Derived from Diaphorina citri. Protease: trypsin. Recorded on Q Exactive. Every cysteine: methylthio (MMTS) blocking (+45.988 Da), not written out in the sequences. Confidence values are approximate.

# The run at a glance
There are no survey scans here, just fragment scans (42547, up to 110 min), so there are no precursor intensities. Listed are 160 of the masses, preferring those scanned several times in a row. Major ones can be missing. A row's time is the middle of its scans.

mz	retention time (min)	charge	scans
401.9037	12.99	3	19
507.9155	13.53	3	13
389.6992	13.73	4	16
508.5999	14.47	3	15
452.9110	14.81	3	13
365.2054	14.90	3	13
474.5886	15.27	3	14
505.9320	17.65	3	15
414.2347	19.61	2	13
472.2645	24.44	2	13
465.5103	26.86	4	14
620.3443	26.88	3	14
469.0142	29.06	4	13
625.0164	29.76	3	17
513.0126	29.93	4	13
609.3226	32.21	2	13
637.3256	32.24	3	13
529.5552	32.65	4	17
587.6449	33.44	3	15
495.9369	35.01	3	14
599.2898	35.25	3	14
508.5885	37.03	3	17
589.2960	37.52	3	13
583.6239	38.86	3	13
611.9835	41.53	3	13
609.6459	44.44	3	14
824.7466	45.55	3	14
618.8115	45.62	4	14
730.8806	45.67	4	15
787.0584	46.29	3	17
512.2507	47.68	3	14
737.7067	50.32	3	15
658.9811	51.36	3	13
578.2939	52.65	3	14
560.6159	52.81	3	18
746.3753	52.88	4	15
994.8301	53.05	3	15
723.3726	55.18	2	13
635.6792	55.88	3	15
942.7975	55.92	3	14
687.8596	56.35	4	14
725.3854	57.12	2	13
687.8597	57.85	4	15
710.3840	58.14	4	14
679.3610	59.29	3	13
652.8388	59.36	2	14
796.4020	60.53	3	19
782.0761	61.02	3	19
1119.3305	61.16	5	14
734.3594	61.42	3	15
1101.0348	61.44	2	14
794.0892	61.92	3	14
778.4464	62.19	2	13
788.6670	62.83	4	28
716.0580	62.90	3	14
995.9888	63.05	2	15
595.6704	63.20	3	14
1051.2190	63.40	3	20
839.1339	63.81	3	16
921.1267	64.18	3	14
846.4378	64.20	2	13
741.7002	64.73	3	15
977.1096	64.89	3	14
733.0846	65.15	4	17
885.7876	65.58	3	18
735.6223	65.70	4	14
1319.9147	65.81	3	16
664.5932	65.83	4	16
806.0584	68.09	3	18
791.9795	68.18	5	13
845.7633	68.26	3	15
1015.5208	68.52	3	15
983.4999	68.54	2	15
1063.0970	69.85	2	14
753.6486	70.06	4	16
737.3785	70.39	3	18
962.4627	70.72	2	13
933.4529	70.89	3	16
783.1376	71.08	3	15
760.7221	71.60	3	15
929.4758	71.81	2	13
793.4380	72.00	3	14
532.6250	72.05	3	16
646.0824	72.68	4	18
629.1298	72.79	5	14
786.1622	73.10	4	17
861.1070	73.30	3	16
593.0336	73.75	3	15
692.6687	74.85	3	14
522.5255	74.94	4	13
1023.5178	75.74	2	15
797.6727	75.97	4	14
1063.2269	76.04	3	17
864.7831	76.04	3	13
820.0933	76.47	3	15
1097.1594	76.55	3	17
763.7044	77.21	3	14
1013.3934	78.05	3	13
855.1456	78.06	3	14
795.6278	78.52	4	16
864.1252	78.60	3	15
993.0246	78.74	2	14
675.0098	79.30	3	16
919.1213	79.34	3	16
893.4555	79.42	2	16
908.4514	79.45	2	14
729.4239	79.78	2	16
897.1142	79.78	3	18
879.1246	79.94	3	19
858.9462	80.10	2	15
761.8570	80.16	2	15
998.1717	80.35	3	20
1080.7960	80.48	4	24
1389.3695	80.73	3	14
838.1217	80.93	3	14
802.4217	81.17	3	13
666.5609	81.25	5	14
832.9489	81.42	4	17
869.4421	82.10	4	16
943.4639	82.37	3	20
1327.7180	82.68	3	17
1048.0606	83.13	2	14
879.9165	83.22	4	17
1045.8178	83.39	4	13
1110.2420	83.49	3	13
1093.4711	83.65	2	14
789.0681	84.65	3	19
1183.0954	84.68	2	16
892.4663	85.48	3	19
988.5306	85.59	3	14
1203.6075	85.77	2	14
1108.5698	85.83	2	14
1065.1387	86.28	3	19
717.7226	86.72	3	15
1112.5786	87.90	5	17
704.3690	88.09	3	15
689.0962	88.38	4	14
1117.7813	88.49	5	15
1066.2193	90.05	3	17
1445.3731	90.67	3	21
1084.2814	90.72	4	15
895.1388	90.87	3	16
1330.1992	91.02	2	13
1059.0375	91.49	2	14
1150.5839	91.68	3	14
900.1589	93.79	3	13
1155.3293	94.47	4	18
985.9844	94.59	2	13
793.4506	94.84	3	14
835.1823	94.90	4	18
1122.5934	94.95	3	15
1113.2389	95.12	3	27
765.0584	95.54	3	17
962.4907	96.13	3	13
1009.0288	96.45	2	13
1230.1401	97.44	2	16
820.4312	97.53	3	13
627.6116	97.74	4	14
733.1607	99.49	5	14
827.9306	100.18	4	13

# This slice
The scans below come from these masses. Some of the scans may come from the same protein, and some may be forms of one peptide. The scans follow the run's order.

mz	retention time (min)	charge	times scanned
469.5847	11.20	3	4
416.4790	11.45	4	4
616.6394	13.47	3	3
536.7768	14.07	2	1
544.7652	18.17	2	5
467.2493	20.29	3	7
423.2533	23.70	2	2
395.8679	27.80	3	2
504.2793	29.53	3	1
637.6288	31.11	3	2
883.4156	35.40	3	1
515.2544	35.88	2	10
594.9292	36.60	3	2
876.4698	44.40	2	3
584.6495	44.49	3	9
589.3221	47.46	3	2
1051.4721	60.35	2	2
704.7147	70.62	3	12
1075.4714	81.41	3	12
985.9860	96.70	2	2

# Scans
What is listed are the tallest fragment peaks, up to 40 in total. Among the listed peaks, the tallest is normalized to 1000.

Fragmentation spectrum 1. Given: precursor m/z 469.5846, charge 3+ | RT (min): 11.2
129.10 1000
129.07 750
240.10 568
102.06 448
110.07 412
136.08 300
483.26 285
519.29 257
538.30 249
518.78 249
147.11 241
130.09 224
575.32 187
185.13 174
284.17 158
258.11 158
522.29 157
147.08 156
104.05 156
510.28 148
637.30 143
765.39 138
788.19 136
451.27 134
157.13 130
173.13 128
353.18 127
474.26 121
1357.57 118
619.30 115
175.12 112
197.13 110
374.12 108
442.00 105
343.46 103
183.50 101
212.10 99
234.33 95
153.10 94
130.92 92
Candidates, best first:
* EQLASLKDHTHK [almost certain]
From: ATP synthase F1 subunit epsilon (LOC103517300, A0A1S3DF84)
Assignments:
129.10 1000 <y1-H2O>
129.07 750 <?>
240.10 568 <b2-H2O>
102.06 448 <a1>
110.07 412 <H immonium>
136.08 300 <?>
483.26 285 <y8²⁺>
519.29 257 <y9²⁺+i>
538.30 249 <?>
518.78 249 <y9²⁺>
147.11 241 <y1>
130.09 224 <y1-NH3>
575.32 187 <y10²⁺>
185.13 174 <internal LA>
284.17 158 <y2>
258.11 158 <b2>
522.29 157 <y4>
147.08 156 <?>
104.05 156 <?>
510.28 148 <?>
637.30 143 <y5>
765.39 138 <y6>
788.19 136 <?>
451.27 134 <?>
157.13 130 <internal LA-CO>
173.13 128 <?>
353.18 127 <b3-H2O>
474.26 121 <y8-H2O²⁺>
1357.57 118 <?>
619.30 115 <y5-H2O>
175.12 112 <?>
197.13 110 <?>
374.12 108 <?>
442.00 105 <?>
343.46 103 <?>
183.50 101 <?>
212.10 99 <?>
234.33 95 <?>
153.10 94 <?>
130.92 92 <?>

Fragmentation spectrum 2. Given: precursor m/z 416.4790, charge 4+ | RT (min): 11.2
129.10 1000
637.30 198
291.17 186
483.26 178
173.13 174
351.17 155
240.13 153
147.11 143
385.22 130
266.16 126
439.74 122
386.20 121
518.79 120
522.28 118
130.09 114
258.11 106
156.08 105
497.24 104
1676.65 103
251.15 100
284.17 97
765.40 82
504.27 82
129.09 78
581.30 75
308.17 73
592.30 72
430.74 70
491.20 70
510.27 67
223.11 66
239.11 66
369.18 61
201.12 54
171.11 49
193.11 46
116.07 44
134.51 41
Compared with scan 1, the neutral mass is about 256.15 Da heavier. Recurring here: that scan's y1, y2, y4, y5, y6, y8²⁺ and y9²⁺.
Candidates, best first:
* QKEQLASLKDHTHK [almost certain]
From: ATP synthase F1 subunit epsilon (LOC103517300, A0A1S3DF84)
Assignments:
129.10 1000 <y1-H2O>
637.30 198 <y5>
291.17 186 <?>
483.26 178 <y8²⁺>
173.13 174 <internal SL-CO>
351.17 155 <?>
240.13 153 <b2-NH3>
147.11 143 <y1>
385.22 130 <y3>
266.16 126 <y2-H2O>
439.74 122 <y7²⁺>
386.20 121 <b3>
518.79 120 <y9²⁺>
522.28 118 <y4>
130.09 114 <y1-NH3>
258.11 106 <?>
156.08 105 <?>
497.24 104 <b4-NH3>
1676.65 103 <?>
251.15 100 <?>
284.17 97 <y2>
765.40 82 <y6>
504.27 82 <y4-H2O>
129.09 78 <?>
581.30 75 <?>
308.17 73 <?>
592.30 72 <?>
430.74 70 <y7-H2O²⁺>
491.20 70 <internal DHTH>
510.27 67 <y9-NH3²⁺>
223.11 66 <?>
239.11 66 <internal HT>
369.18 61 <b3-NH3>
201.12 54 <internal SL>
171.11 49 <?>
193.11 46 <?>
116.07 44 <?>
134.51 41 <?>

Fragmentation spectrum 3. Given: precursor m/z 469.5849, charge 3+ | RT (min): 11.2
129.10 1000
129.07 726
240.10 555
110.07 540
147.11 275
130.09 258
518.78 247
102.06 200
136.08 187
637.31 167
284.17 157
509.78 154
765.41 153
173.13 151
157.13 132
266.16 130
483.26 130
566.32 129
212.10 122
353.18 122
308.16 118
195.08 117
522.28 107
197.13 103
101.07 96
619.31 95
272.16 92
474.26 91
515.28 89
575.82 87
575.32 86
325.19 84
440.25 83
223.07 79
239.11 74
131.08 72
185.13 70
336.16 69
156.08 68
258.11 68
The same precursor as scan 1 and at about the same time. The peaks in common include that scan's y1, y2, y4, y5, y6, y8²⁺, y9²⁺ and y10²⁺.
Candidates, best first:
* EQLASLKDHTHK [almost certain]
From: ATP synthase F1 subunit epsilon (LOC103517300, A0A1S3DF84)
Assignments:
129.10 1000 <y1-H2O>
129.07 726 <?>
240.10 555 <b2-H2O>
110.07 540 <H immonium>
147.11 275 <y1>
130.09 258 <y1-NH3>
518.78 247 <y9²⁺>
102.06 200 <a1>
136.08 187 <?>
637.31 167 <y5>
284.17 157 <y2>
509.78 154 <y9-H2O²⁺>
765.41 153 <y6>
173.13 151 <?>
157.13 132 <internal LA-CO>
266.16 130 <y2-H2O>
483.26 130 <y8²⁺>
566.32 129 <y10-H2O²⁺>
212.10 122 <?>
353.18 122 <b3-H2O>
308.16 118 <?>
195.08 117 <?>
522.28 107 <y4>
197.13 103 <?>
101.07 96 <Q immonium>
619.31 95 <y5-H2O>
272.16 92 <internal LAS>
474.26 91 <y8-H2O²⁺>
515.28 89 <?>
575.82 87 <y10²⁺+i>
575.32 86 <y10²⁺>
325.19 84 <?>
440.25 83 <?>
223.07 79 <?>
239.11 74 <internal HT>
131.08 72 <?>
185.13 70 <internal LA>
336.16 69 <?>
156.08 68 <?>
258.11 68 <b2>

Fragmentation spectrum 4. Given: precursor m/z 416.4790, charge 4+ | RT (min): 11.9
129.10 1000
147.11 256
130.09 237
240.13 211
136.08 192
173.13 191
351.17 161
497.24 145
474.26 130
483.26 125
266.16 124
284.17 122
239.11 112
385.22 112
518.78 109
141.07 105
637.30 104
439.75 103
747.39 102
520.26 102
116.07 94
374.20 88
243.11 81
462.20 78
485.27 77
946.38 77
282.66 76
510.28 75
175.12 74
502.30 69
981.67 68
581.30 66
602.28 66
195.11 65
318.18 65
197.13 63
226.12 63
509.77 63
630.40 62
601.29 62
Same precursor as scan 2. Recurring here: scan 2's y1, y2, y3, y5, y7²⁺, y8²⁺ and y9²⁺.
Candidates, best first:
* QKEQLASLKDHTHK [almost certain]
From: ATP synthase F1 subunit epsilon (LOC103517300, A0A1S3DF84)
Assignments:
129.10 1000 <y1-H2O>
147.11 256 <y1>
130.09 237 <y1-NH3>
240.13 211 <b2-NH3>
136.08 192 <?>
173.13 191 <?>
351.17 161 <?>
497.24 145 <b4-NH3>
474.26 130 <y8-H2O²⁺>
483.26 125 <y8²⁺>
266.16 124 <y2-H2O>
284.17 122 <y2>
239.11 112 <?>
385.22 112 <y3>
518.78 109 <y9²⁺>
141.07 105 <?>
637.30 104 <y5>
439.75 103 <y7²⁺>
747.39 102 <y6-H2O>
520.26 102 <?>
116.07 94 <?>
374.20 88 <y6-H2O²⁺>
243.11 81 <?>
462.20 78 <?>
485.27 77 <?>
946.38 77 <?>
282.66 76 <?>
510.28 75 <?>
175.12 74 <?>
502.30 69 <?>
981.67 68 <?>
581.30 66 <?>
602.28 66 <?>
195.11 65 <?>
318.18 65 <?>
197.13 63 <?>
226.12 63 <?>
509.77 63 <y9-H2O²⁺>
630.40 62 <?>
601.29 62 <?>

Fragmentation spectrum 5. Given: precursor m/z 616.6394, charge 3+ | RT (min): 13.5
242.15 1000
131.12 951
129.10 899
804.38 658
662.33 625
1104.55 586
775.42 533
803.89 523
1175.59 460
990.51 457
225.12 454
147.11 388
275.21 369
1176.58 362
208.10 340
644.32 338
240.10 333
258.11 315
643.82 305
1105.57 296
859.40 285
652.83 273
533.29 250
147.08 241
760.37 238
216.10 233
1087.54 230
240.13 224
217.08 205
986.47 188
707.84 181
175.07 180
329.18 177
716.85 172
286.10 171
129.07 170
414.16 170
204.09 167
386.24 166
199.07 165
Candidates, best first:
* LQSSEQANSQLEEEKK [almost certain]
From: Kinesin light chain (LOC103506178, A0A3Q0ILD3)
Assignments:
242.15 1000 <b2>
131.12 951 <?>
129.10 899 <y1-H2O>
804.38 658 <?>
662.33 625 <y5>
1104.55 586 <y9>
775.42 533 <y6>
803.89 523 <y14²⁺>
1175.59 460 <y10>
990.51 457 <y8>
225.12 454 <b2-NH3>
147.11 388 <y1>
275.21 369 <y2>
1176.58 362 <?>
208.10 340 <?>
644.32 338 <y5-H2O>
240.10 333 <internal EQ-H2O>
258.11 315 <internal EQ>
643.82 305 <y11-NH3²⁺>
1105.57 296 <?>
859.40 285 <y15-NH3²⁺>
652.83 273 <?>
533.29 250 <y4>
147.08 241 <internal SS-CO>
760.37 238 <y13²⁺>
216.10 233 <internal QS>
1087.54 230 <y9-NH3>
240.13 224 <?>
217.08 205 <internal SE>
986.47 188 <?>
707.84 181 <y12-H2O²⁺>
175.07 180 <internal SS>
329.18 177 <b3>
716.85 172 <y12²⁺>
286.10 171 <?>
129.07 170 <?>
414.16 170 <?>
204.09 167 <?>
386.24 166 <y3-H2O>
199.07 165 <internal SE-H2O>

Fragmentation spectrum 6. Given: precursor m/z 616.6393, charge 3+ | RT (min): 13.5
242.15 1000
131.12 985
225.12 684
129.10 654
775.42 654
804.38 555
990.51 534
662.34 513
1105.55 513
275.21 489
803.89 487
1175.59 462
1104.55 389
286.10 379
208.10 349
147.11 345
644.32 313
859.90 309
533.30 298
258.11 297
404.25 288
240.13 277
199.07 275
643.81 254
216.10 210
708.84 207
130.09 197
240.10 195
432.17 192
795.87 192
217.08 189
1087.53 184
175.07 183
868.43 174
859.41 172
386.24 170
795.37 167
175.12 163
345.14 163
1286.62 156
The same precursor as scan 5 and at about the same time. The peaks in common include that scan's y2, y4, y5, y6, y8, y9, y10 and y14²⁺.
Candidates, best first:
* LQSSEQANSQLEEEKK [almost certain]
From: Kinesin light chain (LOC103506178, A0A3Q0ILD3)
Assignments:
242.15 1000 <b2>
131.12 985 <?>
225.12 684 <b2-NH3>
129.10 654 <y1-H2O>
775.42 654 <y6>
804.38 555 <y14²⁺+i>
990.51 534 <y8>
662.34 513 <y5>
1105.55 513 <y9+i>
275.21 489 <y2>
803.89 487 <y14²⁺>
1175.59 462 <y10>
1104.55 389 <y9>
286.10 379 <?>
208.10 349 <?>
147.11 345 <y1>
644.32 313 <y5-H2O>
859.90 309 <y15-NH3²⁺+i>
533.30 298 <y4>
258.11 297 <internal EQ>
404.25 288 <y3>
240.13 277 <?>
199.07 275 <internal SE-H2O>
643.81 254 <y11-NH3²⁺>
216.10 210 <internal QS>
708.84 207 <?>
130.09 197 <y1-NH3>
240.10 195 <internal EQ-H2O>
432.17 192 <internal QSSE>
795.87 192 <y14-NH3²⁺+i>
217.08 189 <internal SE>
1087.53 184 <y9-NH3>
175.07 183 <internal SS>
868.43 174 <?>
859.41 172 <y15-NH3²⁺>
386.24 170 <y3-H2O>
795.37 167 <y14-NH3²⁺>
175.12 163 <?>
345.14 163 <internal SEQ>
1286.62 156 <y11-NH3>

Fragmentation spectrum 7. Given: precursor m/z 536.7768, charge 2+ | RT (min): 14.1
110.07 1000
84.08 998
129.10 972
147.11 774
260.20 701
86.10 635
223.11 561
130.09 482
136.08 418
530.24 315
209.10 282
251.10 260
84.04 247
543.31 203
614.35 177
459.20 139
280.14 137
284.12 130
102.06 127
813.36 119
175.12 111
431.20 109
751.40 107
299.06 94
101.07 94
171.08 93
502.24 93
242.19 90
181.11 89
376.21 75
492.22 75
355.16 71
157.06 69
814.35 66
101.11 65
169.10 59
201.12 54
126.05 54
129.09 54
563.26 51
Candidates, best first:
* SYAHAPADIK [almost certain]
From: Pupal cuticle protein-like (LOC103514032, A0A1S4EH50)
Assignments:
110.07 1000 <H immonium>
84.08 998 <K-NH3 immonium>
129.10 972 <y1-H2O>
147.11 774 <y1>
260.20 701 <y2>
86.10 635 <L/I immonium>
223.11 561 <a2>
130.09 482 <y1-NH3>
136.08 418 <Y immonium>
530.24 315 <b5>
209.10 282 <internal AH>
251.10 260 <b2>
84.04 247 <?>
543.31 203 <y5>
614.35 177 <y6>
459.20 139 <b4>
280.14 137 <internal AHA>
284.12 130 <internal PAD>
102.06 127 <?>
813.36 119 <b8>
175.12 111 <?>
431.20 109 <a4>
751.40 107 <y7>
299.06 94 <?>
101.07 94 <?>
171.08 93 <?>
502.24 93 <a5>
242.19 90 <y2-H2O>
181.11 89 <internal AH-CO>
376.21 75 <y7²⁺>
492.22 75 <?>
355.16 71 <internal APAD>
157.06 69 <?>
814.35 66 <?>
101.11 65 <K immonium>
169.10 59 <internal AP>
201.12 54 <?>
126.05 54 <?>
129.09 54 <?>
563.26 51 <?>

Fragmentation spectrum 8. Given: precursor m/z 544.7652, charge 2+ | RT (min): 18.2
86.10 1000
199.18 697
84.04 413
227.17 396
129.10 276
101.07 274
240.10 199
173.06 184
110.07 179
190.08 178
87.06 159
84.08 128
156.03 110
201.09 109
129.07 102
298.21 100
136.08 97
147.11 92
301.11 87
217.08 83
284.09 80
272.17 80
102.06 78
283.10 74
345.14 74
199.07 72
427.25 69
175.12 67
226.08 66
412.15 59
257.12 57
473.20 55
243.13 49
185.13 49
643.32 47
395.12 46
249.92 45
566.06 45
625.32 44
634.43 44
Candidates, best first:
* LLAESEQQNG [almost certain]
From: ATP synthase F1 subunit epsilon (LOC103517300, A0A1S3DF84)
Assignments:
86.10 1000 <L/I immonium>
199.18 697 <a2>
84.04 413 <E-H2O immonium>
227.17 396 <b2>
129.10 276 <?>
101.07 274 <Q immonium>
240.10 199 <?>
173.06 184 <y2-NH3>
110.07 179 <?>
190.08 178 <y2>
87.06 159 <N immonium>
84.08 128 <?>
156.03 110 <?>
201.09 109 <internal AE>
129.07 102 <?>
298.21 100 <b3>
136.08 97 <?>
147.11 92 <?>
301.11 87 <y3-NH3>
217.08 83 <internal ES>
284.09 80 <?>
272.17 80 <?>
102.06 78 <E immonium>
283.10 74 <?>
345.14 74 <internal SEQ>
199.07 72 <internal ES-H2O>
427.25 69 <b4>
175.12 67 <?>
226.08 66 <?>
412.15 59 <?>
257.12 57 <internal QQ>
473.20 55 <internal SEQQ>
243.13 49 <?>
185.13 49 <internal LA>
643.32 47 <b6>
395.12 46 <?>
249.92 45 <?>
566.06 45 <?>
625.32 44 <b6-H2O>
634.43 44 <?>

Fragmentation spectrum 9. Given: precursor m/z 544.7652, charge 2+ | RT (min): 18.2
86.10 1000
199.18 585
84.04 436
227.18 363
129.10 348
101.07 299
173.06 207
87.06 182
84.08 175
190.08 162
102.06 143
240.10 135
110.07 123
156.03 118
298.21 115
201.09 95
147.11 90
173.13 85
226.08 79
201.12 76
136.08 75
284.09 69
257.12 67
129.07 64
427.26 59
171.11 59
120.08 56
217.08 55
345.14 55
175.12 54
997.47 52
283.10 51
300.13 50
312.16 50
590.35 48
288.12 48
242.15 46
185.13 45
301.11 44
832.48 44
The same precursor as scan 8 and at about the same time. Shared peaks include scan 8's b2, b3, b4 and y2.
Candidates, best first:
* LLAESEQQNG [highly likely]
From: ATP synthase F1 subunit epsilon (LOC103517300, A0A1S3DF84)
Assignments:
86.10 1000 <L/I immonium>
199.18 585 <a2>
84.04 436 <E-H2O immonium>
227.18 363 <b2>
129.10 348 <?>
101.07 299 <Q immonium>
173.06 207 <y2-NH3>
87.06 182 <N immonium>
84.08 175 <?>
190.08 162 <y2>
102.06 143 <E immonium>
240.10 135 <?>
110.07 123 <?>
156.03 118 <?>
298.21 115 <b3>
201.09 95 <internal AE>
147.11 90 <?>
173.13 85 <?>
226.08 79 <?>
201.12 76 <?>
136.08 75 <?>
284.09 69 <?>
257.12 67 <internal QQ>
129.07 64 <?>
427.26 59 <b4>
171.11 59 <?>
120.08 56 <?>
217.08 55 <internal ES>
345.14 55 <internal SEQ>
175.12 54 <?>
997.47 52 <?>
283.10 51 <?>
300.13 50 <y3-H2O>
312.16 50 <?>
590.35 48 <?>
288.12 48 <internal AES>
242.15 46 <?>
185.13 45 <internal LA>
301.11 44 <y3-NH3>
832.48 44 <?>

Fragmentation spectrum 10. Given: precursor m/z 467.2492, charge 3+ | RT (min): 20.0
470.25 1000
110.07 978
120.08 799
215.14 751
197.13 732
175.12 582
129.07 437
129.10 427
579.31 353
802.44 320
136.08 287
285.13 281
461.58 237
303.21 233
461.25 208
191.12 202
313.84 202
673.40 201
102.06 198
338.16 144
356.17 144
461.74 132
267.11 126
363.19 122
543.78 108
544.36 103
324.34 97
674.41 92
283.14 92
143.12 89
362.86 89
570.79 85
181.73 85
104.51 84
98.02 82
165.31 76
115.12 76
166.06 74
Candidates, best first:
* EIAFHEEQIKR [almost certain]
From: ATP synthase F1 subunit epsilon (LOC103517300, A0A1S3DF84)
Assignments:
470.25 1000 <y7²⁺>
110.07 978 <H immonium>
120.08 799 <F immonium>
215.14 751 <a2>
197.13 732 <?>
175.12 582 <y1>
129.07 437 <?>
129.10 427 <?>
579.31 353 <y9²⁺>
802.44 320 <y6>
136.08 287 <?>
285.13 281 <internal FH>
461.58 237 <prec-NH3³⁺>
303.21 233 <y2>
461.25 208 <b4>
191.12 202 <?>
313.84 202 <?>
673.40 201 <y5>
102.06 198 <a1>
338.16 144 <?>
356.17 144 <internal AFH>
461.74 132 <y7-NH3²⁺>
267.11 126 <internal HE>
363.19 122 <?>
543.78 108 <y8²⁺>
544.36 103 <y4>
324.34 97 <?>
674.41 92 <?>
283.14 92 <?>
143.12 89 <?>
362.86 89 <y8³⁺>
570.79 85 <y9-NH3²⁺>
181.73 85 <?>
104.51 84 <?>
98.02 82 <?>
165.31 76 <?>
115.12 76 <?>
166.06 74 <?>

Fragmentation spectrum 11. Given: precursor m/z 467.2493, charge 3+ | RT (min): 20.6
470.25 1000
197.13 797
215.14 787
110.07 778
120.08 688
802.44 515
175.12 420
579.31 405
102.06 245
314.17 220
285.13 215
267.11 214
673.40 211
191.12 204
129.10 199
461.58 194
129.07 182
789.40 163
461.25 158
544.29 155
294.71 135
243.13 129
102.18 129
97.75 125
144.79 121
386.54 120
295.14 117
The same precursor as scan 10. The peaks in common include scan 10's b4, y1, y5, y6, y7²⁺ and y9²⁺.
Candidates, best first:
* EIAFHEEQIKR [almost certain]
From: ATP synthase F1 subunit epsilon (LOC103517300, A0A1S3DF84)
Assignments:
470.25 1000 <y7²⁺>
197.13 797 <?>
215.14 787 <a2>
110.07 778 <H immonium>
120.08 688 <F immonium>
802.44 515 <y6>
175.12 420 <y1>
579.31 405 <y9²⁺>
102.06 245 <a1>
314.17 220 <b3>
285.13 215 <?>
267.11 214 <internal HE>
673.40 211 <y5>
191.12 204 <?>
129.10 199 <?>
461.58 194 <prec-NH3³⁺>
129.07 182 <?>
789.40 163 <?>
461.25 158 <b4>
544.29 155 <?>
294.71 135 <?>
243.13 129 <b2>
102.18 129 <?>
97.75 125 <?>
144.79 121 <?>
386.54 120 <?>
295.14 117 <?>

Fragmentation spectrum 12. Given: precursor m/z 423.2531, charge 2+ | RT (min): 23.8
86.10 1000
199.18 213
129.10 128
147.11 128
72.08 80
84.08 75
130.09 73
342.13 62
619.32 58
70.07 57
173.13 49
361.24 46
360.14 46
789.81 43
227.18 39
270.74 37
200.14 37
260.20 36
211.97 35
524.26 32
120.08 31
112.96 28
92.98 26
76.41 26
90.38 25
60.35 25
Candidates, best first:
* LLEETIK [highly likely]
From: Probable enoyl-CoA hydratase, mitochondrial (LOC103505438, A0A3Q0IK27)
Assignments:
86.10 1000 <L/I immonium>
199.18 213 <a2>
129.10 128 <y1-H2O>
147.11 128 <y1>
72.08 80 <?>
84.08 75 <K-NH3 immonium>
130.09 73 <y1-NH3>
342.13 62 <internal EET-H2O>
619.32 58 <y5>
70.07 57 <?>
173.13 49 <?>
361.24 46 <y3>
360.14 46 <internal EET>
789.81 43 <?>
227.18 39 <b2>
270.74 37 <?>
200.14 37 <?>
260.20 36 <y2>
211.97 35 <?>
524.26 32 <?>
120.08 31 <?>
112.96 28 <?>
92.98 26 <?>
76.41 26 <?>
90.38 25 <?>
60.35 25 <?>

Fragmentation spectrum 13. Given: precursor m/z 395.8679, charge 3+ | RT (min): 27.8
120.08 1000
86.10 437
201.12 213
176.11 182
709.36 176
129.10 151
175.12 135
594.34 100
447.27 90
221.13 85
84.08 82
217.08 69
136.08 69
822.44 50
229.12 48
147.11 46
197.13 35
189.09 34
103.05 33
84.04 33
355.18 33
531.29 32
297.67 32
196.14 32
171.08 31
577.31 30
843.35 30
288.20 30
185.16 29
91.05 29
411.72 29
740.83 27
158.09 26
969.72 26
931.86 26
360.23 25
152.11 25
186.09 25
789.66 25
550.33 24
Candidates, best first:
* FTDIDFSGKR [almost certain]
From: NADH-ubiquinone oxidoreductase 75 kDa subunit, mitochondrial-like isoform X1 (LOC108254378, A0A1S4ERR5)
Assignments:
120.08 1000 <F immonium>
86.10 437 <L/I immonium>
201.12 213 <internal DI-CO>
176.11 182 <?>
709.36 176 <y6>
129.10 151 <?>
175.12 135 <y1>
594.34 100 <y5>
447.27 90 <y4>
221.13 85 <a2>
84.08 82 <K-NH3 immonium>
217.08 69 <internal TD>
136.08 69 <?>
822.44 50 <y7>
229.12 48 <internal DI>
147.11 46 <?>
197.13 35 <?>
189.09 34 <internal TD-CO>
103.05 33 <?>
84.04 33 <?>
355.18 33 <y6²⁺>
531.29 32 <?>
297.67 32 <y5²⁺>
196.14 32 <?>
171.08 31 <?>
577.31 30 <y5-NH3>
843.35 30 <?>
288.20 30 <?>
185.16 29 <?>
91.05 29 <?>
411.72 29 <y7²⁺>
740.83 27 <?>
158.09 26 <y1-NH3>
969.72 26 <?>
931.86 26 <?>
360.23 25 <y3>
152.11 25 <y2²⁺>
186.09 25 <?>
789.66 25 <?>
550.33 24 <?>

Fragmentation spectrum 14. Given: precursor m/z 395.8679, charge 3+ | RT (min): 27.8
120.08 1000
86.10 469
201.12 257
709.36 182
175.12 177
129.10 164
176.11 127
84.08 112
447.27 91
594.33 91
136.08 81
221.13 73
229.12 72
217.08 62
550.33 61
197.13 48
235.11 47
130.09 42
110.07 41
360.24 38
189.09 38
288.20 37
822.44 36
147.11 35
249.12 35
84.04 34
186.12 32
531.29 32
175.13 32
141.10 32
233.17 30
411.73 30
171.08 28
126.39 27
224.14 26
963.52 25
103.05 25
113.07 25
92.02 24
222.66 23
The same precursor as scan 13 and at about the same time. The peaks in common include scan 13's y1, y3, y4, y5, y6, y7 and y7²⁺.
Candidates, best first:
* FTDIDFSGKR [almost certain]
From: NADH-ubiquinone oxidoreductase 75 kDa subunit, mitochondrial-like isoform X1 (LOC108254378, A0A1S4ERR5)
Assignments:
120.08 1000 <F immonium>
86.10 469 <L/I immonium>
201.12 257 <internal DI-CO>
709.36 182 <y6>
175.12 177 <y1>
129.10 164 <?>
176.11 127 <?>
84.08 112 <K-NH3 immonium>
447.27 91 <y4>
594.33 91 <y5>
136.08 81 <?>
221.13 73 <a2>
229.12 72 <internal DI>
217.08 62 <internal TD>
550.33 61 <?>
197.13 48 <?>
235.11 47 <internal FS>
130.09 42 <?>
110.07 41 <?>
360.24 38 <y3>
189.09 38 <internal TD-CO>
288.20 37 <?>
822.44 36 <y7>
147.11 35 <?>
249.12 35 <b2>
84.04 34 <?>
186.12 32 <internal GK>
531.29 32 <?>
175.13 32 <?>
141.10 32 <?>
233.17 30 <?>
411.73 30 <y7²⁺>
171.08 28 <?>
126.39 27 <?>
224.14 26 <y4²⁺>
963.52 25 <?>
103.05 25 <?>
113.07 25 <?>
92.02 24 <?>
222.66 23 <?>

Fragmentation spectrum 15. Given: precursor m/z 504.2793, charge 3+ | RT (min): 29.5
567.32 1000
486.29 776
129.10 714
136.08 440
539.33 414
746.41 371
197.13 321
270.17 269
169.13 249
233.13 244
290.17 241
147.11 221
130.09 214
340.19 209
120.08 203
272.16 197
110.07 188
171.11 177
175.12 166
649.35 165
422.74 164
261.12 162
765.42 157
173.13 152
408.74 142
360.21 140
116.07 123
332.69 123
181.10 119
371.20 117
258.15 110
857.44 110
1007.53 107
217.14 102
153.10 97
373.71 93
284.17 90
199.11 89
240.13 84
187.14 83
Candidates, best first:
* LAEPRPTEVGSNIK [highly likely]
From: Low-density lipoprotein receptor-related protein 4 (LOC103509499, A0A3Q0ITN3)
Assignments:
567.32 1000 <b5>
486.29 776 <?>
129.10 714 <y1-H2O>
136.08 440 <?>
539.33 414 <a5>
746.41 371 <y7>
197.13 321 <?>
270.17 269 <?>
169.13 249 <?>
233.13 244 <?>
290.17 241 <?>
147.11 221 <y1>
130.09 214 <y1-NH3>
340.19 209 <?>
120.08 203 <?>
272.16 197 <?>
110.07 188 <?>
171.11 177 <?>
175.12 166 <?>
649.35 165 <?>
422.74 164 <?>
261.12 162 <?>
765.42 157 <b7>
173.13 152 <?>
408.74 142 <?>
360.21 140 <?>
116.07 123 <?>
332.69 123 <b6²⁺>
181.10 119 <?>
371.20 117 <?>
258.15 110 <?>
857.44 110 <?>
1007.53 107 <?>
217.14 102 <?>
153.10 97 <?>
373.71 93 <y7²⁺>
284.17 90 <b5²⁺>
199.11 89 <?>
240.13 84 <?>
187.14 83 <?>

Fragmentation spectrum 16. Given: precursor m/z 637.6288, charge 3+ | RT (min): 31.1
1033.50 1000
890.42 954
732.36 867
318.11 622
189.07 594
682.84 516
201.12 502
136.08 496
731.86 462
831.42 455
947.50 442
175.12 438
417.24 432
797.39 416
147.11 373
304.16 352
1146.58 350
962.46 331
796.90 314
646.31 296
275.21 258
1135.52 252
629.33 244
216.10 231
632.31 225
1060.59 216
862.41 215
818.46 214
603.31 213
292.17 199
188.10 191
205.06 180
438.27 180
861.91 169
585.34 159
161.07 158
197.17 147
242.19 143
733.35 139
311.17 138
Candidates, best first:
* MGEMGAAKEEEYFYKK [almost certain]
From: ATP synthase F1 subunit epsilon (LOC103517300, A0A1S3DF84)
Assignments:
1033.50 1000 <?>
890.42 954 <y15²⁺>
732.36 867 <?>
318.11 622 <b3>
189.07 594 <b2>
682.84 516 <?>
201.12 502 <?>
136.08 496 <Y immonium>
731.86 462 <y12²⁺>
831.42 455 <?>
947.50 442 <?>
175.12 438 <?>
417.24 432 <?>
797.39 416 <y13²⁺>
147.11 373 <y1>
304.16 352 <?>
1146.58 350 <?>
962.46 331 <?>
796.90 314 <?>
646.31 296 <?>
275.21 258 <y2>
1135.52 252 <y8>
629.33 244 <?>
216.10 231 <?>
632.31 225 <y9²⁺>
1060.59 216 <?>
862.41 215 <y14²⁺+i>
818.46 214 <?>
603.31 213 <?>
292.17 199 <?>
188.10 191 <?>
205.06 180 <?>
438.27 180 <y3>
861.91 169 <y14²⁺>
585.34 159 <y4>
161.07 158 <a2>
197.17 147 <?>
242.19 143 <?>
733.35 139 <?>
311.17 138 <?>
Probably co-isolated: KLAMVEADLER (2+, m/z 637.84): y1 175.12, b2 242.19, y2 304.16, y3 417.24, y5 603.31, y7 831.42, y8 962.46, y9 1033.50, y10 1146.58

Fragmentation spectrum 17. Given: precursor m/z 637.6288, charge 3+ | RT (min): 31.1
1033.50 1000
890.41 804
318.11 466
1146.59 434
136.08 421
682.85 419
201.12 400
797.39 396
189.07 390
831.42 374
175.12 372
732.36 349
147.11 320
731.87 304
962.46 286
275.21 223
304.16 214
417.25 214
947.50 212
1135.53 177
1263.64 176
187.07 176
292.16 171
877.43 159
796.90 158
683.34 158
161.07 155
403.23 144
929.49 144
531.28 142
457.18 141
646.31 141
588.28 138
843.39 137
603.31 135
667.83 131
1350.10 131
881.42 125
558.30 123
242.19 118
Same precursor as scan 16 and at about the same time. Recurring here: that scan's b2, b3, y1, y2, y8, y12²⁺, y13²⁺ and y15²⁺.
Candidates, best first:
* MGEMGAAKEEEYFYKK [almost certain]
From: ATP synthase F1 subunit epsilon (LOC103517300, A0A1S3DF84)
Assignments:
1033.50 1000 <?>
890.41 804 <y15²⁺>
318.11 466 <b3>
1146.59 434 <?>
136.08 421 <Y immonium>
682.85 419 <?>
201.12 400 <?>
797.39 396 <y13²⁺>
189.07 390 <b2>
831.42 374 <?>
175.12 372 <?>
732.36 349 <y12²⁺+i>
147.11 320 <y1>
731.87 304 <y12²⁺>
962.46 286 <?>
275.21 223 <y2>
304.16 214 <?>
417.25 214 <?>
947.50 212 <?>
1135.53 177 <y8>
1263.64 176 <y9>
187.07 176 <?>
292.16 171 <?>
877.43 159 <y6>
796.90 158 <?>
683.34 158 <?>
161.07 155 <a2>
403.23 144 <?>
929.49 144 <?>
531.28 142 <?>
457.18 141 <?>
646.31 141 <?>
588.28 138 <?>
843.39 137 <?>
603.31 135 <?>
667.83 131 <y10²⁺>
1350.10 131 <?>
881.42 125 <y15-H2O²⁺>
558.30 123 <?>
242.19 118 <?>
Probably co-isolated: KLAMVEADLER (2+, m/z 637.84): y1 175.12, b2 242.19, y2 304.16, y3 417.25, y5 603.31, y7 831.42, y8 962.46, y9 1033.50

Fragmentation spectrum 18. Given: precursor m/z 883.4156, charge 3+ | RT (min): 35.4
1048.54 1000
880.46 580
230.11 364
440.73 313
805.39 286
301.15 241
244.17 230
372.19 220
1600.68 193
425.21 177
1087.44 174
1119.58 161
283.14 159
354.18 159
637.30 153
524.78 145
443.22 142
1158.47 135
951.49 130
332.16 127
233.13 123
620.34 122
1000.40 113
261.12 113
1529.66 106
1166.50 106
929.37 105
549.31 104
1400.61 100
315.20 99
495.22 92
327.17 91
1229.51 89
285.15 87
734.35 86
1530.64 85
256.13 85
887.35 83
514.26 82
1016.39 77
Candidates, best first:
* SAAAAAASPDHESYAEAPAPYAYAAPK [almost certain]
From: Pupal cuticle protein-like (LOC103514032, A0A1S4EH50)
Assignments:
1048.54 1000 <y10>
880.46 580 <y8>
230.11 364 <b3>
440.73 313 <y8²⁺>
805.39 286 <?>
301.15 241 <b4>
244.17 230 <y2>
372.19 220 <b5>
1600.68 193 <b17>
425.21 177 <b6-H2O>
1087.44 174 <?>
1119.58 161 <y11>
283.14 159 <b4-H2O>
354.18 159 <b5-H2O>
637.30 153 <internal PYAYAA>
524.78 145 <y10²⁺>
443.22 142 <b6>
1158.47 135 <?>
951.49 130 <y9>
332.16 127 <internal APY>
233.13 123 <internal PY-CO>
620.34 122 <y6>
1000.40 113 <?>
261.12 113 <internal PY>
1529.66 106 <b16>
1166.50 106 <b13>
929.37 105 <?>
549.31 104 <y5>
1400.61 100 <b15>
315.20 99 <y3>
495.22 92 <internal PYAY>
327.17 91 <internal AASP>
1229.51 89 <?>
285.15 87 <internal AAAA>
734.35 86 <?>
1530.64 85 <?>
256.13 85 <internal ASP>
887.35 83 <?>
514.26 82 <b7>
1016.39 77 <?>

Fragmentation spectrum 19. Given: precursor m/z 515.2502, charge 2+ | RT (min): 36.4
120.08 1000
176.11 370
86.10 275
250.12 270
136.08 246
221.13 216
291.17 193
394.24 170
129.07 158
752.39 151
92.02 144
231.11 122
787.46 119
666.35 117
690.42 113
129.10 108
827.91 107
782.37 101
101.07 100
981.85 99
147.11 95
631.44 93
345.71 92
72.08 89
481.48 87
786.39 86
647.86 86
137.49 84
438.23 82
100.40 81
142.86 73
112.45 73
Against scan 13, this peptide measures about 156.10 Da lighter. Moved by the same mass: scan 13's y4 to 291.17 (y3 here), y5 to 438.23 (y4 here), y7 to 666.35 (y6 here).
Candidates, best first:
* FTDIDFSGK [more likely than not]
From: NADH-ubiquinone oxidoreductase 75 kDa subunit, mitochondrial-like isoform X1 (LOC108254378, A0A1S4ERR5), if the peptide is right
Assignments:
120.08 1000 <F immonium>
176.11 370 <?>
86.10 275 <L/I immonium>
250.12 270 <?>
136.08 246 <?>
221.13 216 <a2>
291.17 193 <y3>
394.24 170 <?>
129.07 158 <?>
752.39 151 <?>
92.02 144 <?>
231.11 122 <b2-H2O>
787.46 119 <?>
666.35 117 <y6>
690.42 113 <?>
129.10 108 <y1-H2O>
827.91 107 <?>
782.37 101 <?>
101.07 100 <?>
981.85 99 <?>
147.11 95 <y1>
631.44 93 <?>
345.71 92 <?>
72.08 89 <?>
481.48 87 <?>
786.39 86 <?>
647.86 86 <?>
137.49 84 <?>
438.23 82 <y4>
100.40 81 <?>
142.86 73 <?>
112.45 73 <?>

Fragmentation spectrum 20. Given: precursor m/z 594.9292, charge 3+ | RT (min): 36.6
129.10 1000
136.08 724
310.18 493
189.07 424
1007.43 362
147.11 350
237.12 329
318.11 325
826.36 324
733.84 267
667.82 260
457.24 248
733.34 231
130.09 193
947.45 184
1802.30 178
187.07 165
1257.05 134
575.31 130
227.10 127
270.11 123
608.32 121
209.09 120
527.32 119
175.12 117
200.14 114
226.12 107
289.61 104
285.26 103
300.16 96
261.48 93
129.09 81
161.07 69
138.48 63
Compared with scan 16, the neutral mass is about 128.10 Da lighter. The peaks in common include that scan's b2, b3 and y1. Moved by the same mass, divided by the ion's charge: that scan's y3 to 310.18 (y2 here), y4 to 457.24 (y3 here), y8 to 1007.43 (y7 here), y12²⁺ to 667.82 (y11²⁺ here), y13²⁺ to 733.34 (y12²⁺ here).
Candidates, best first:
* MGEMGAAKEEEYFYK [almost certain]
From: ATP synthase F1 subunit epsilon (LOC103517300, A0A1S3DF84)
Assignments:
129.10 1000 <y1-H2O>
136.08 724 <Y immonium>
310.18 493 <y2>
189.07 424 <b2>
1007.43 362 <y7>
147.11 350 <y1>
237.12 329 <?>
318.11 325 <b3>
826.36 324 <y14²⁺>
733.84 267 <?>
667.82 260 <y11²⁺>
457.24 248 <y3>
733.34 231 <y12²⁺>
130.09 193 <y1-NH3>
947.45 184 <?>
1802.30 178 <?>
187.07 165 <internal GE>
1257.05 134 <?>
575.31 130 <?>
227.10 127 <?>
270.11 123 <?>
608.32 121 <?>
209.09 120 <?>
527.32 119 <?>
175.12 117 <?>
200.14 114 <internal AK>
226.12 107 <?>
289.61 104 <?>
285.26 103 <?>
300.16 96 <?>
261.48 93 <?>
129.09 81 <?>
161.07 69 <a2>
138.48 63 <?>

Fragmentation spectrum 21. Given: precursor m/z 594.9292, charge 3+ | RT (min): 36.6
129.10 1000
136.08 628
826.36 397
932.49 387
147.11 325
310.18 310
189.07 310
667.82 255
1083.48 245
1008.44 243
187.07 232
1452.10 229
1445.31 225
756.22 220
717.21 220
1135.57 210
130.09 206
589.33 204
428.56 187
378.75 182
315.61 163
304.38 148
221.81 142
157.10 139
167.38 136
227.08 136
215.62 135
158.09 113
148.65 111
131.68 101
The same precursor as scan 20 and at about the same time. Shared peaks include scan 20's b2, y1, y2, y11²⁺ and y14²⁺.
Candidates, best first:
* MGEMGAAKEEEYFYK [highly likely]
From: ATP synthase F1 subunit epsilon (LOC103517300, A0A1S3DF84)
Assignments:
129.10 1000 <y1-H2O>
136.08 628 <Y immonium>
826.36 397 <y14²⁺>
932.49 387 <?>
147.11 325 <y1>
310.18 310 <y2>
189.07 310 <b2>
667.82 255 <y11²⁺>
1083.48 245 <?>
1008.44 243 <?>
187.07 232 <?>
1452.10 229 <?>
1445.31 225 <?>
756.22 220 <?>
717.21 220 <?>
1135.57 210 <?>
130.09 206 <y1-NH3>
589.33 204 <?>
428.56 187 <?>
378.75 182 <?>
315.61 163 <?>
304.38 148 <?>
221.81 142 <?>
157.10 139 <?>
167.38 136 <?>
227.08 136 <?>
215.62 135 <?>
158.09 113 <?>
148.65 111 <?>
131.68 101 <?>

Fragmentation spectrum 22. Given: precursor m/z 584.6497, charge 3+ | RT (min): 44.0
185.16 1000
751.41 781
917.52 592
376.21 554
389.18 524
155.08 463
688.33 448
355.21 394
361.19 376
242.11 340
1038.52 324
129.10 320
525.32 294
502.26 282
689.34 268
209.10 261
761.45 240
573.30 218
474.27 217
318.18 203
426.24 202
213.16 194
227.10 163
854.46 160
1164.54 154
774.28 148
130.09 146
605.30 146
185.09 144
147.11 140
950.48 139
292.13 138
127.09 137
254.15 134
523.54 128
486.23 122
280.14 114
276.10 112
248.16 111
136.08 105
Candidates, best first:
* VLPSGFLADTPEVAHAK [highly likely]
From: Pupal cuticle protein-like (LOC103514032, A0A1S4EH50)
Assignments:
185.16 1000 <a2>
751.41 781 <y7>
917.52 592 <?>
376.21 554 <y7²⁺>
389.18 524 <internal PSGF>
155.08 463 <?>
688.33 448 <?>
355.21 394 <y3>
361.19 376 <?>
242.11 340 <internal PSG>
1038.52 324 <y10>
129.10 320 <y1-H2O>
525.32 294 <y5>
502.26 282 <internal PSGFL>
689.34 268 <?>
209.10 261 <?>
761.45 240 <?>
573.30 218 <internal PSGFLA>
474.27 217 <?>
318.18 203 <internal GFL>
426.24 202 <y4>
213.16 194 <b2>
227.10 163 <?>
854.46 160 <?>
1164.54 154 <?>
774.28 148 <?>
130.09 146 <y1-NH3>
605.30 146 <internal PEVAHA>
185.09 144 <?>
147.11 140 <y1>
950.48 139 <?>
292.13 138 <internal SGF>
127.09 137 <?>
254.15 134 <?>
523.54 128 <?>
486.23 122 <?>
280.14 114 <internal AHA>
276.10 112 <?>
248.16 111 <?>
136.08 105 <?>

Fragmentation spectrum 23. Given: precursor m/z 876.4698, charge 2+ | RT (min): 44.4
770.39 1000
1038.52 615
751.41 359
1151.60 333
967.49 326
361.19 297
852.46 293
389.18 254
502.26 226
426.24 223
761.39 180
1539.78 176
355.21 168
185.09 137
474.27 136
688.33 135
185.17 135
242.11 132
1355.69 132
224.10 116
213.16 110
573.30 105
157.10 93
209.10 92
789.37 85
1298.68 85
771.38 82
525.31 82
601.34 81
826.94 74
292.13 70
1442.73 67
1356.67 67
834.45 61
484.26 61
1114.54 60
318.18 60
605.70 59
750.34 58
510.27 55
Same neutral mass as scan 22, at another charge and at about the same time. Recurring here: scan 22's b2, y3, y4, y5, y7 and y10.
Candidates, best first:
* VLPSGFLADTPEVAHAK [almost certain]
From: Pupal cuticle protein-like (LOC103514032, A0A1S4EH50)
Assignments:
770.39 1000 <y15²⁺>
1038.52 615 <y10>
751.41 359 <y7>
1151.60 333 <y11>
967.49 326 <y9>
361.19 297 <?>
852.46 293 <y8>
389.18 254 <internal PSGF>
502.26 226 <internal PSGFL>
426.24 223 <y4>
761.39 180 <y15-H2O²⁺>
1539.78 176 <y15>
355.21 168 <y3>
185.09 137 <internal PS>
474.27 136 <?>
688.33 135 <?>
185.17 135 <a2>
242.11 132 <internal PSG>
1355.69 132 <y13>
224.10 116 <internal PSG-H2O>
213.16 110 <b2>
573.30 105 <internal PSGFLA>
157.10 93 <internal PS-CO>
209.10 92 <internal AH>
789.37 85 <?>
1298.68 85 <y12>
771.38 82 <?>
525.31 82 <y5>
601.34 81 <?>
826.94 74 <y16²⁺>
292.13 70 <internal SGF>
1442.73 67 <y14>
1356.67 67 <?>
834.45 61 <y8-H2O>
484.26 61 <?>
1114.54 60 <?>
318.18 60 <internal GFL>
605.70 59 <?>
750.34 58 <?>
510.27 55 <?>

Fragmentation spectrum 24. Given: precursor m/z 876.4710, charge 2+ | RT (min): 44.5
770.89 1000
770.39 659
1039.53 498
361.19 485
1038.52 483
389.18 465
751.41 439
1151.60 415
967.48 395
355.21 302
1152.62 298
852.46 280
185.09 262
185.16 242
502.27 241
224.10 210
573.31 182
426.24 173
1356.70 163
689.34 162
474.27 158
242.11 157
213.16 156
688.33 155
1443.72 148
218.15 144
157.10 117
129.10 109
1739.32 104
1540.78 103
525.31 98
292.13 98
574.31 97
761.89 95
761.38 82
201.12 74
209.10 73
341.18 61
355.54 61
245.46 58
The same neutral mass as scan 22, in a different charge state and at about the same time. The peaks in common include scan 22's b2, y3, y4, y5, y7 and y10.
Candidates, best first:
* VLPSGFLADTPEVAHAK [almost certain]
From: Pupal cuticle protein-like (LOC103514032, A0A1S4EH50)
Assignments:
770.89 1000 <y15²⁺+i>
770.39 659 <y15²⁺>
1039.53 498 <y10+i>
361.19 485 <?>
1038.52 483 <y10>
389.18 465 <internal PSGF>
751.41 439 <y7>
1151.60 415 <y11>
967.48 395 <y9>
355.21 302 <y3>
1152.62 298 <?>
852.46 280 <y8>
185.09 262 <internal PS>
185.16 242 <a2>
502.27 241 <internal PSGFL>
224.10 210 <internal PSG-H2O>
573.31 182 <?>
426.24 173 <y4>
1356.70 163 <?>
689.34 162 <?>
474.27 158 <?>
242.11 157 <internal PSG>
213.16 156 <b2>
688.33 155 <?>
1443.72 148 <?>
218.15 144 <y2>
157.10 117 <internal PS-CO>
129.10 109 <y1-H2O>
1739.32 104 <?>
1540.78 103 <?>
525.31 98 <y5>
292.13 98 <internal SGF>
574.31 97 <?>
761.89 95 <y15-NH3²⁺>
761.38 82 <y15-H2O²⁺>
201.12 74 <y2-NH3>
209.10 73 <internal AH>
341.18 61 <?>
355.54 61 <?>
245.46 58 <?>

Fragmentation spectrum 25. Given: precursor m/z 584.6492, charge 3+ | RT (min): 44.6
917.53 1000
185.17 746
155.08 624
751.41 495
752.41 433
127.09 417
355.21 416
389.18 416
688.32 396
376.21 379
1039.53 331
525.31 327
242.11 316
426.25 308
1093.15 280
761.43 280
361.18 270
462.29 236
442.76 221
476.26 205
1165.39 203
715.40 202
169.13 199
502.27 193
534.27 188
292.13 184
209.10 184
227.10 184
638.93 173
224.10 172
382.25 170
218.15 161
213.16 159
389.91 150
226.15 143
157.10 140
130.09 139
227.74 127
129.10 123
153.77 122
Same neutral mass as scan 23, in a different charge state and at about the same time. Recurring here: scan 23's b2, y3, y4, y5 and y7.
Candidates, best first:
* VLPSGFLADTPEVAHAK [highly likely]
From: Pupal cuticle protein-like (LOC103514032, A0A1S4EH50)
Assignments:
917.53 1000 <?>
185.17 746 <a2>
155.08 624 <?>
751.41 495 <y7>
752.41 433 <?>
127.09 417 <?>
355.21 416 <y3>
389.18 416 <internal PSGF>
688.32 396 <?>
376.21 379 <y7²⁺>
1039.53 331 <?>
525.31 327 <y5>
242.11 316 <internal PSG>
426.25 308 <y4>
1093.15 280 <?>
761.43 280 <?>
361.18 270 <?>
462.29 236 <?>
442.76 221 <?>
476.26 205 <?>
1165.39 203 <?>
715.40 202 <?>
169.13 199 <?>
502.27 193 <internal PSGFL>
534.27 188 <internal PEVAH>
292.13 184 <internal SGF>
209.10 184 <?>
227.10 184 <?>
638.93 173 <?>
224.10 172 <internal PSG-H2O>
382.25 170 <?>
218.15 161 <y2>
213.16 159 <b2>
389.91 150 <?>
226.15 143 <?>
157.10 140 <?>
130.09 139 <y1-NH3>
227.74 127 <?>
129.10 123 <y1-H2O>
153.77 122 <?>

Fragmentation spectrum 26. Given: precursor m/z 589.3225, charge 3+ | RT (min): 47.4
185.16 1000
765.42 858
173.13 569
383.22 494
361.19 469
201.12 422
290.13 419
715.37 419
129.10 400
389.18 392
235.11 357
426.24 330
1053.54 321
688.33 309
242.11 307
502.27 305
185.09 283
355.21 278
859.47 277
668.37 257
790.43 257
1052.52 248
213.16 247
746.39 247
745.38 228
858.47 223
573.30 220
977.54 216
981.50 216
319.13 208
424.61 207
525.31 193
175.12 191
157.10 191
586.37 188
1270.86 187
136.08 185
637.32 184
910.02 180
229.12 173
Compared with scan 24, the neutral mass is about 14.02 Da heavier. Recurring here: that scan's b2, y3, y4 and y5. Moved by the same mass: scan 24's y7 to 765.42, y9 to 981.50, y10 to 1052.52.
Candidates, best first:
* VLPSGFLADTPE[+14.0157]VAHAK [highly likely]
From: Pupal cuticle protein-like (LOC103514032, A0A1S4EH50)
Assignments:
185.16 1000 <a2>
765.42 858 <y7>
173.13 569 <?>
383.22 494 <y7²⁺>
361.19 469 <?>
201.12 422 <y2-NH3>
290.13 419 <?>
715.37 419 <?>
129.10 400 <y1-H2O>
389.18 392 <internal PSGF>
235.11 357 <?>
426.24 330 <y4>
1053.54 321 <?>
688.33 309 <?>
242.11 307 <internal PSG>
502.27 305 <internal PSGFL>
185.09 283 <?>
355.21 278 <y3>
859.47 277 <?>
668.37 257 <y6>
790.43 257 <?>
1052.52 248 <y10>
213.16 247 <b2>
746.39 247 <?>
745.38 228 <?>
858.47 223 <?>
573.30 220 <internal PSGFLA>
977.54 216 <?>
981.50 216 <y9>
319.13 208 <?>
424.61 207 <?>
525.31 193 <y5>
175.12 191 <?>
157.10 191 <?>
586.37 188 <?>
1270.86 187 <?>
136.08 185 <?>
637.32 184 <?>
910.02 180 <?>
229.12 173 <?>

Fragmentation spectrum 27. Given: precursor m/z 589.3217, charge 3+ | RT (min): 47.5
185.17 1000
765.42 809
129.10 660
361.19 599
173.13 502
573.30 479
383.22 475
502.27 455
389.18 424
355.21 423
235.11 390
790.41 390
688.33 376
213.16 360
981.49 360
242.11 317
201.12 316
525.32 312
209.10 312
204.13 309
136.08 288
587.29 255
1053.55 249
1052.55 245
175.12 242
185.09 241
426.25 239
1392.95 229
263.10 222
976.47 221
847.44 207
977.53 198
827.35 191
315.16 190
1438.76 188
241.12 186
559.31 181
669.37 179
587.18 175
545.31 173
Candidates, best first:
* VLPSGFLADTPE[+14.0157]VAHAK [about even]
From: Pupal cuticle protein-like (LOC103514032, A0A1S4EH50), if the peptide is right
Assignments:
185.17 1000 <a2>
765.42 809 <y7>
129.10 660 <y1-H2O>
361.19 599 <?>
173.13 502 <?>
573.30 479 <internal PSGFLA>
383.22 475 <y7²⁺>
502.27 455 <internal PSGFL>
389.18 424 <internal PSGF>
355.21 423 <y3>
235.11 390 <?>
790.41 390 <?>
688.33 376 <?>
213.16 360 <b2>
981.49 360 <y9>
242.11 317 <internal PSG>
201.12 316 <y2-NH3>
525.32 312 <y5>
209.10 312 <?>
204.13 309 <?>
136.08 288 <?>
587.29 255 <?>
1053.55 249 <y10+i>
1052.55 245 <y10>
175.12 242 <?>
185.09 241 <?>
426.25 239 <y4>
1392.95 229 <?>
263.10 222 <?>
976.47 221 <?>
847.44 207 <?>
977.53 198 <?>
827.35 191 <?>
315.16 190 <?>
1438.76 188 <y14-H2O>
241.12 186 <?>
559.31 181 <?>
669.37 179 <?>
587.18 175 <?>
545.31 173 <?>

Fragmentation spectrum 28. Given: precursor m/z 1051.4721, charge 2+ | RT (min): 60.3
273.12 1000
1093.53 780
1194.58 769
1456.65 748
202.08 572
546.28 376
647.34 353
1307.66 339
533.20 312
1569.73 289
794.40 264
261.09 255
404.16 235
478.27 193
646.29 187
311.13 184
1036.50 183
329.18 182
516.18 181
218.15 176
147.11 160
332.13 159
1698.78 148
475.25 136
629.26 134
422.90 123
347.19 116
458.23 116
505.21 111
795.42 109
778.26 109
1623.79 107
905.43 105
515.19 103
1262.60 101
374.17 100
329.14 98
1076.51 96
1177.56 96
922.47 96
Candidates, best first:
* SNAMEICLTGNQFTAQEAK [almost certain]
From: Probable enoyl-CoA hydratase, mitochondrial (LOC103505438, A0A3Q0IK27)
Assignments:
273.12 1000 <b3>
1093.53 780 <y10>
1194.58 769 <y11>
1456.65 748 <y13>
202.08 572 <b2>
546.28 376 <y5>
647.34 353 <y6>
1307.66 339 <y12>
533.20 312 <b5>
1569.73 289 <y14>
794.40 264 <y7>
261.09 255 <internal ME>
404.16 235 <b4>
478.27 193 <?>
646.29 187 <b6>
311.13 184 <internal AQE-H2O>
1036.50 183 <y9>
329.18 182 <y3-H2O>
516.18 181 <b5-NH3>
218.15 176 <y2>
147.11 160 <y1>
332.13 159 <internal AME>
1698.78 148 <y15>
475.25 136 <y4>
629.26 134 <b6-NH3>
422.90 123 <?>
347.19 116 <y3>
458.23 116 <y4-NH3>
505.21 111 <a5>
795.42 109 <?>
778.26 109 <b7-NH3>
1623.79 107 <?>
905.43 105 <y8-NH3>
515.19 103 <b5-H2O>
1262.60 101 <?>
374.17 100 <internal MEI>
329.14 98 <internal AQE>
1076.51 96 <y10-NH3>
1177.56 96 <?>
922.47 96 <y8>

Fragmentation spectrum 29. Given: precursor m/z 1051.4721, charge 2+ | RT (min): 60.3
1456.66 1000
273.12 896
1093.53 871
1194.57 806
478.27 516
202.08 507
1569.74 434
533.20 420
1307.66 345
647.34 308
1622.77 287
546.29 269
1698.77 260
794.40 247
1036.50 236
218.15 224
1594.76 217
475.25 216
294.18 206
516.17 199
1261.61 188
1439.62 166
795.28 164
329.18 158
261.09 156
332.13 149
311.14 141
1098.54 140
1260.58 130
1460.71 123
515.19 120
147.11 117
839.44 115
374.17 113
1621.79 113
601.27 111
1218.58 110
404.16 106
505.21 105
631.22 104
Same precursor as scan 28 and at about the same time. The peaks in common include that scan's y7, y9, y10, y11, y12, y13, y14 and y15.
Candidates, best first:
* SNAMEICLTGNQFTAQEAK [almost certain]
From: Probable enoyl-CoA hydratase, mitochondrial (LOC103505438, A0A3Q0IK27)
Assignments:
1456.66 1000 <y13>
273.12 896 <b3>
1093.53 871 <y10>
1194.57 806 <y11>
478.27 516 <?>
202.08 507 <b2>
1569.74 434 <y14>
533.20 420 <b5>
1307.66 345 <y12>
647.34 308 <y6>
1622.77 287 <?>
546.29 269 <y5>
1698.77 260 <y15>
794.40 247 <y7>
1036.50 236 <y9>
218.15 224 <y2>
1594.76 217 <?>
475.25 216 <y4>
294.18 206 <?>
516.17 199 <b5-NH3>
1261.61 188 <?>
1439.62 166 <y13-NH3>
795.28 164 <b7>
329.18 158 <y3-H2O>
261.09 156 <internal ME>
332.13 149 <internal AME>
311.14 141 <?>
1098.54 140 <?>
1260.58 130 <?>
1460.71 123 <?>
515.19 120 <b5-H2O>
147.11 117 <y1>
839.44 115 <?>
374.17 113 <internal MEI>
1621.79 113 <?>
601.27 111 <?>
1218.58 110 <?>
404.16 106 <b4>
505.21 105 <a5>
631.22 104 <?>

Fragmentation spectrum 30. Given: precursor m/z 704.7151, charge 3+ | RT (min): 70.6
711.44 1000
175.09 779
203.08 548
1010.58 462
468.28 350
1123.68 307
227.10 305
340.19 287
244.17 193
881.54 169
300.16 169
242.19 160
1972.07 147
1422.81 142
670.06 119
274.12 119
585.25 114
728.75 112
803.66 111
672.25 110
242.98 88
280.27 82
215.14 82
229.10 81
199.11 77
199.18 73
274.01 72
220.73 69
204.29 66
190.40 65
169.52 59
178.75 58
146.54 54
Candidates, best first: none found

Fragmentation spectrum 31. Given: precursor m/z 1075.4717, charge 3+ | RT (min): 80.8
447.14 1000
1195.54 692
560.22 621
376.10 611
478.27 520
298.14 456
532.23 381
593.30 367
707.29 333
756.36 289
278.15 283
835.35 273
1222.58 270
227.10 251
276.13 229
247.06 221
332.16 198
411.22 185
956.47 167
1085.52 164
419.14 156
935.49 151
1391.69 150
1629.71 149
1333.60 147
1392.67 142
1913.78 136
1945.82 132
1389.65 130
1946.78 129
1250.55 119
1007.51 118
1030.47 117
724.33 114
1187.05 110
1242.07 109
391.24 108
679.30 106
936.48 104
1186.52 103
Candidates, best first: no confident match

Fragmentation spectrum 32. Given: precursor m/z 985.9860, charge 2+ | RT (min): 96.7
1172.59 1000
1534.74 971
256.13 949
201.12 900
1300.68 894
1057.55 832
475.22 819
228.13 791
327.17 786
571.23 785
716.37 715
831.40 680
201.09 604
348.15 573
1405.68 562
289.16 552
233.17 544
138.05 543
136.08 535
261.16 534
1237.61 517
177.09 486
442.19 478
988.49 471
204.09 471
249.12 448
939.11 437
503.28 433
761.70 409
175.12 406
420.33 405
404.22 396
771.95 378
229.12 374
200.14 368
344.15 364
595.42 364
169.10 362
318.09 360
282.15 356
Candidates, best first: none found

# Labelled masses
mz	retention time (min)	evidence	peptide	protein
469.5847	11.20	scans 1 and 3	EQLASLKDHTHK	ATP synthase F1 subunit epsilon (A0A1S3DF84)
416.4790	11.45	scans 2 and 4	QKEQLASLKDHTHK	ATP synthase F1 subunit epsilon (A0A1S3DF84)
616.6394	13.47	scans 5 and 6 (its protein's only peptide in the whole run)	LQSSEQANSQLEEEKK	Kinesin light chain (A0A3Q0ILD3) (rests on one peptide)
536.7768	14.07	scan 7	SYAHAPADIK	Pupal cuticle protein-like (A0A1S4EH50)
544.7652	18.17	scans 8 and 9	LLAESEQQNG	ATP synthase F1 subunit epsilon (A0A1S3DF84)
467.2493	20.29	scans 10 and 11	EIAFHEEQIKR	ATP synthase F1 subunit epsilon (A0A1S3DF84)
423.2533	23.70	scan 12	LLEETIK	Probable enoyl-CoA hydratase, mitochondrial (A0A3Q0IK27)
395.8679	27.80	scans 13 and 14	FTDIDFSGKR	NADH-ubiquinone oxidoreductase 75 kDa subunit, mitochondrial-like isoform X1 (A0A1S4ERR5)
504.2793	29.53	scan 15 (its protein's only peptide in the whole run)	LAEPRPTEVGSNIK	Low-density lipoprotein receptor-related protein 4 (A0A3Q0ITN3) (rests on one peptide)
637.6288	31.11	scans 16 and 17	MGEMGAAKEEEYFYKK	ATP synthase F1 subunit epsilon (A0A1S3DF84)
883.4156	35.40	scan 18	SAAAAAASPDHESYAEAPAPYAYAAPK	Pupal cuticle protein-like (A0A1S4EH50)
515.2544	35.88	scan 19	FTDIDFSGK (uncertain)	NADH-ubiquinone oxidoreductase 75 kDa subunit, mitochondrial-like isoform X1 (A0A1S4ERR5), if the peptide is right
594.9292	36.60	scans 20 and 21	MGEMGAAKEEEYFYK	ATP synthase F1 subunit epsilon (A0A1S3DF84)
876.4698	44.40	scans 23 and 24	VLPSGFLADTPEVAHAK	Pupal cuticle protein-like (A0A1S4EH50)
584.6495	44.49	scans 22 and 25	VLPSGFLADTPEVAHAK	Pupal cuticle protein-like (A0A1S4EH50)
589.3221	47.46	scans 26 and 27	VLPSGFLADTPE[+14.0157]VAHAK	Pupal cuticle protein-like (A0A1S4EH50)
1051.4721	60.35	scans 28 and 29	SNAMEICLTGNQFTAQEAK	Probable enoyl-CoA hydratase, mitochondrial (A0A3Q0IK27)
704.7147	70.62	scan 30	unlabelled	-
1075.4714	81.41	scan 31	unlabelled	-
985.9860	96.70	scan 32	unlabelled	-

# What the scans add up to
- Scans 1, 2, 3, 4, 8, 9, 10, 11, 16, 17, 20 and 21: 6 peptides of ATP synthase F1 subunit epsilon (LOC103517300, A0A1S3DF84). These scans cover residues 50-90 and 101-110 of its 110 residues.
- Scans 7, 18, 22, 23, 24, 25 and 26: 3 peptides of Pupal cuticle protein-like (LOC103514032, A0A1S4EH50). These scans cover residues 245-261, 354-363 and 390-416 of its 422 residues. Scan 27 may belong here too.
- Scans 12, 28 and 29: 2 peptides of Probable enoyl-CoA hydratase, mitochondrial (LOC103505438, A0A3Q0IK27). These scans cover residues 40-58 and 72-78 of its 102 residues.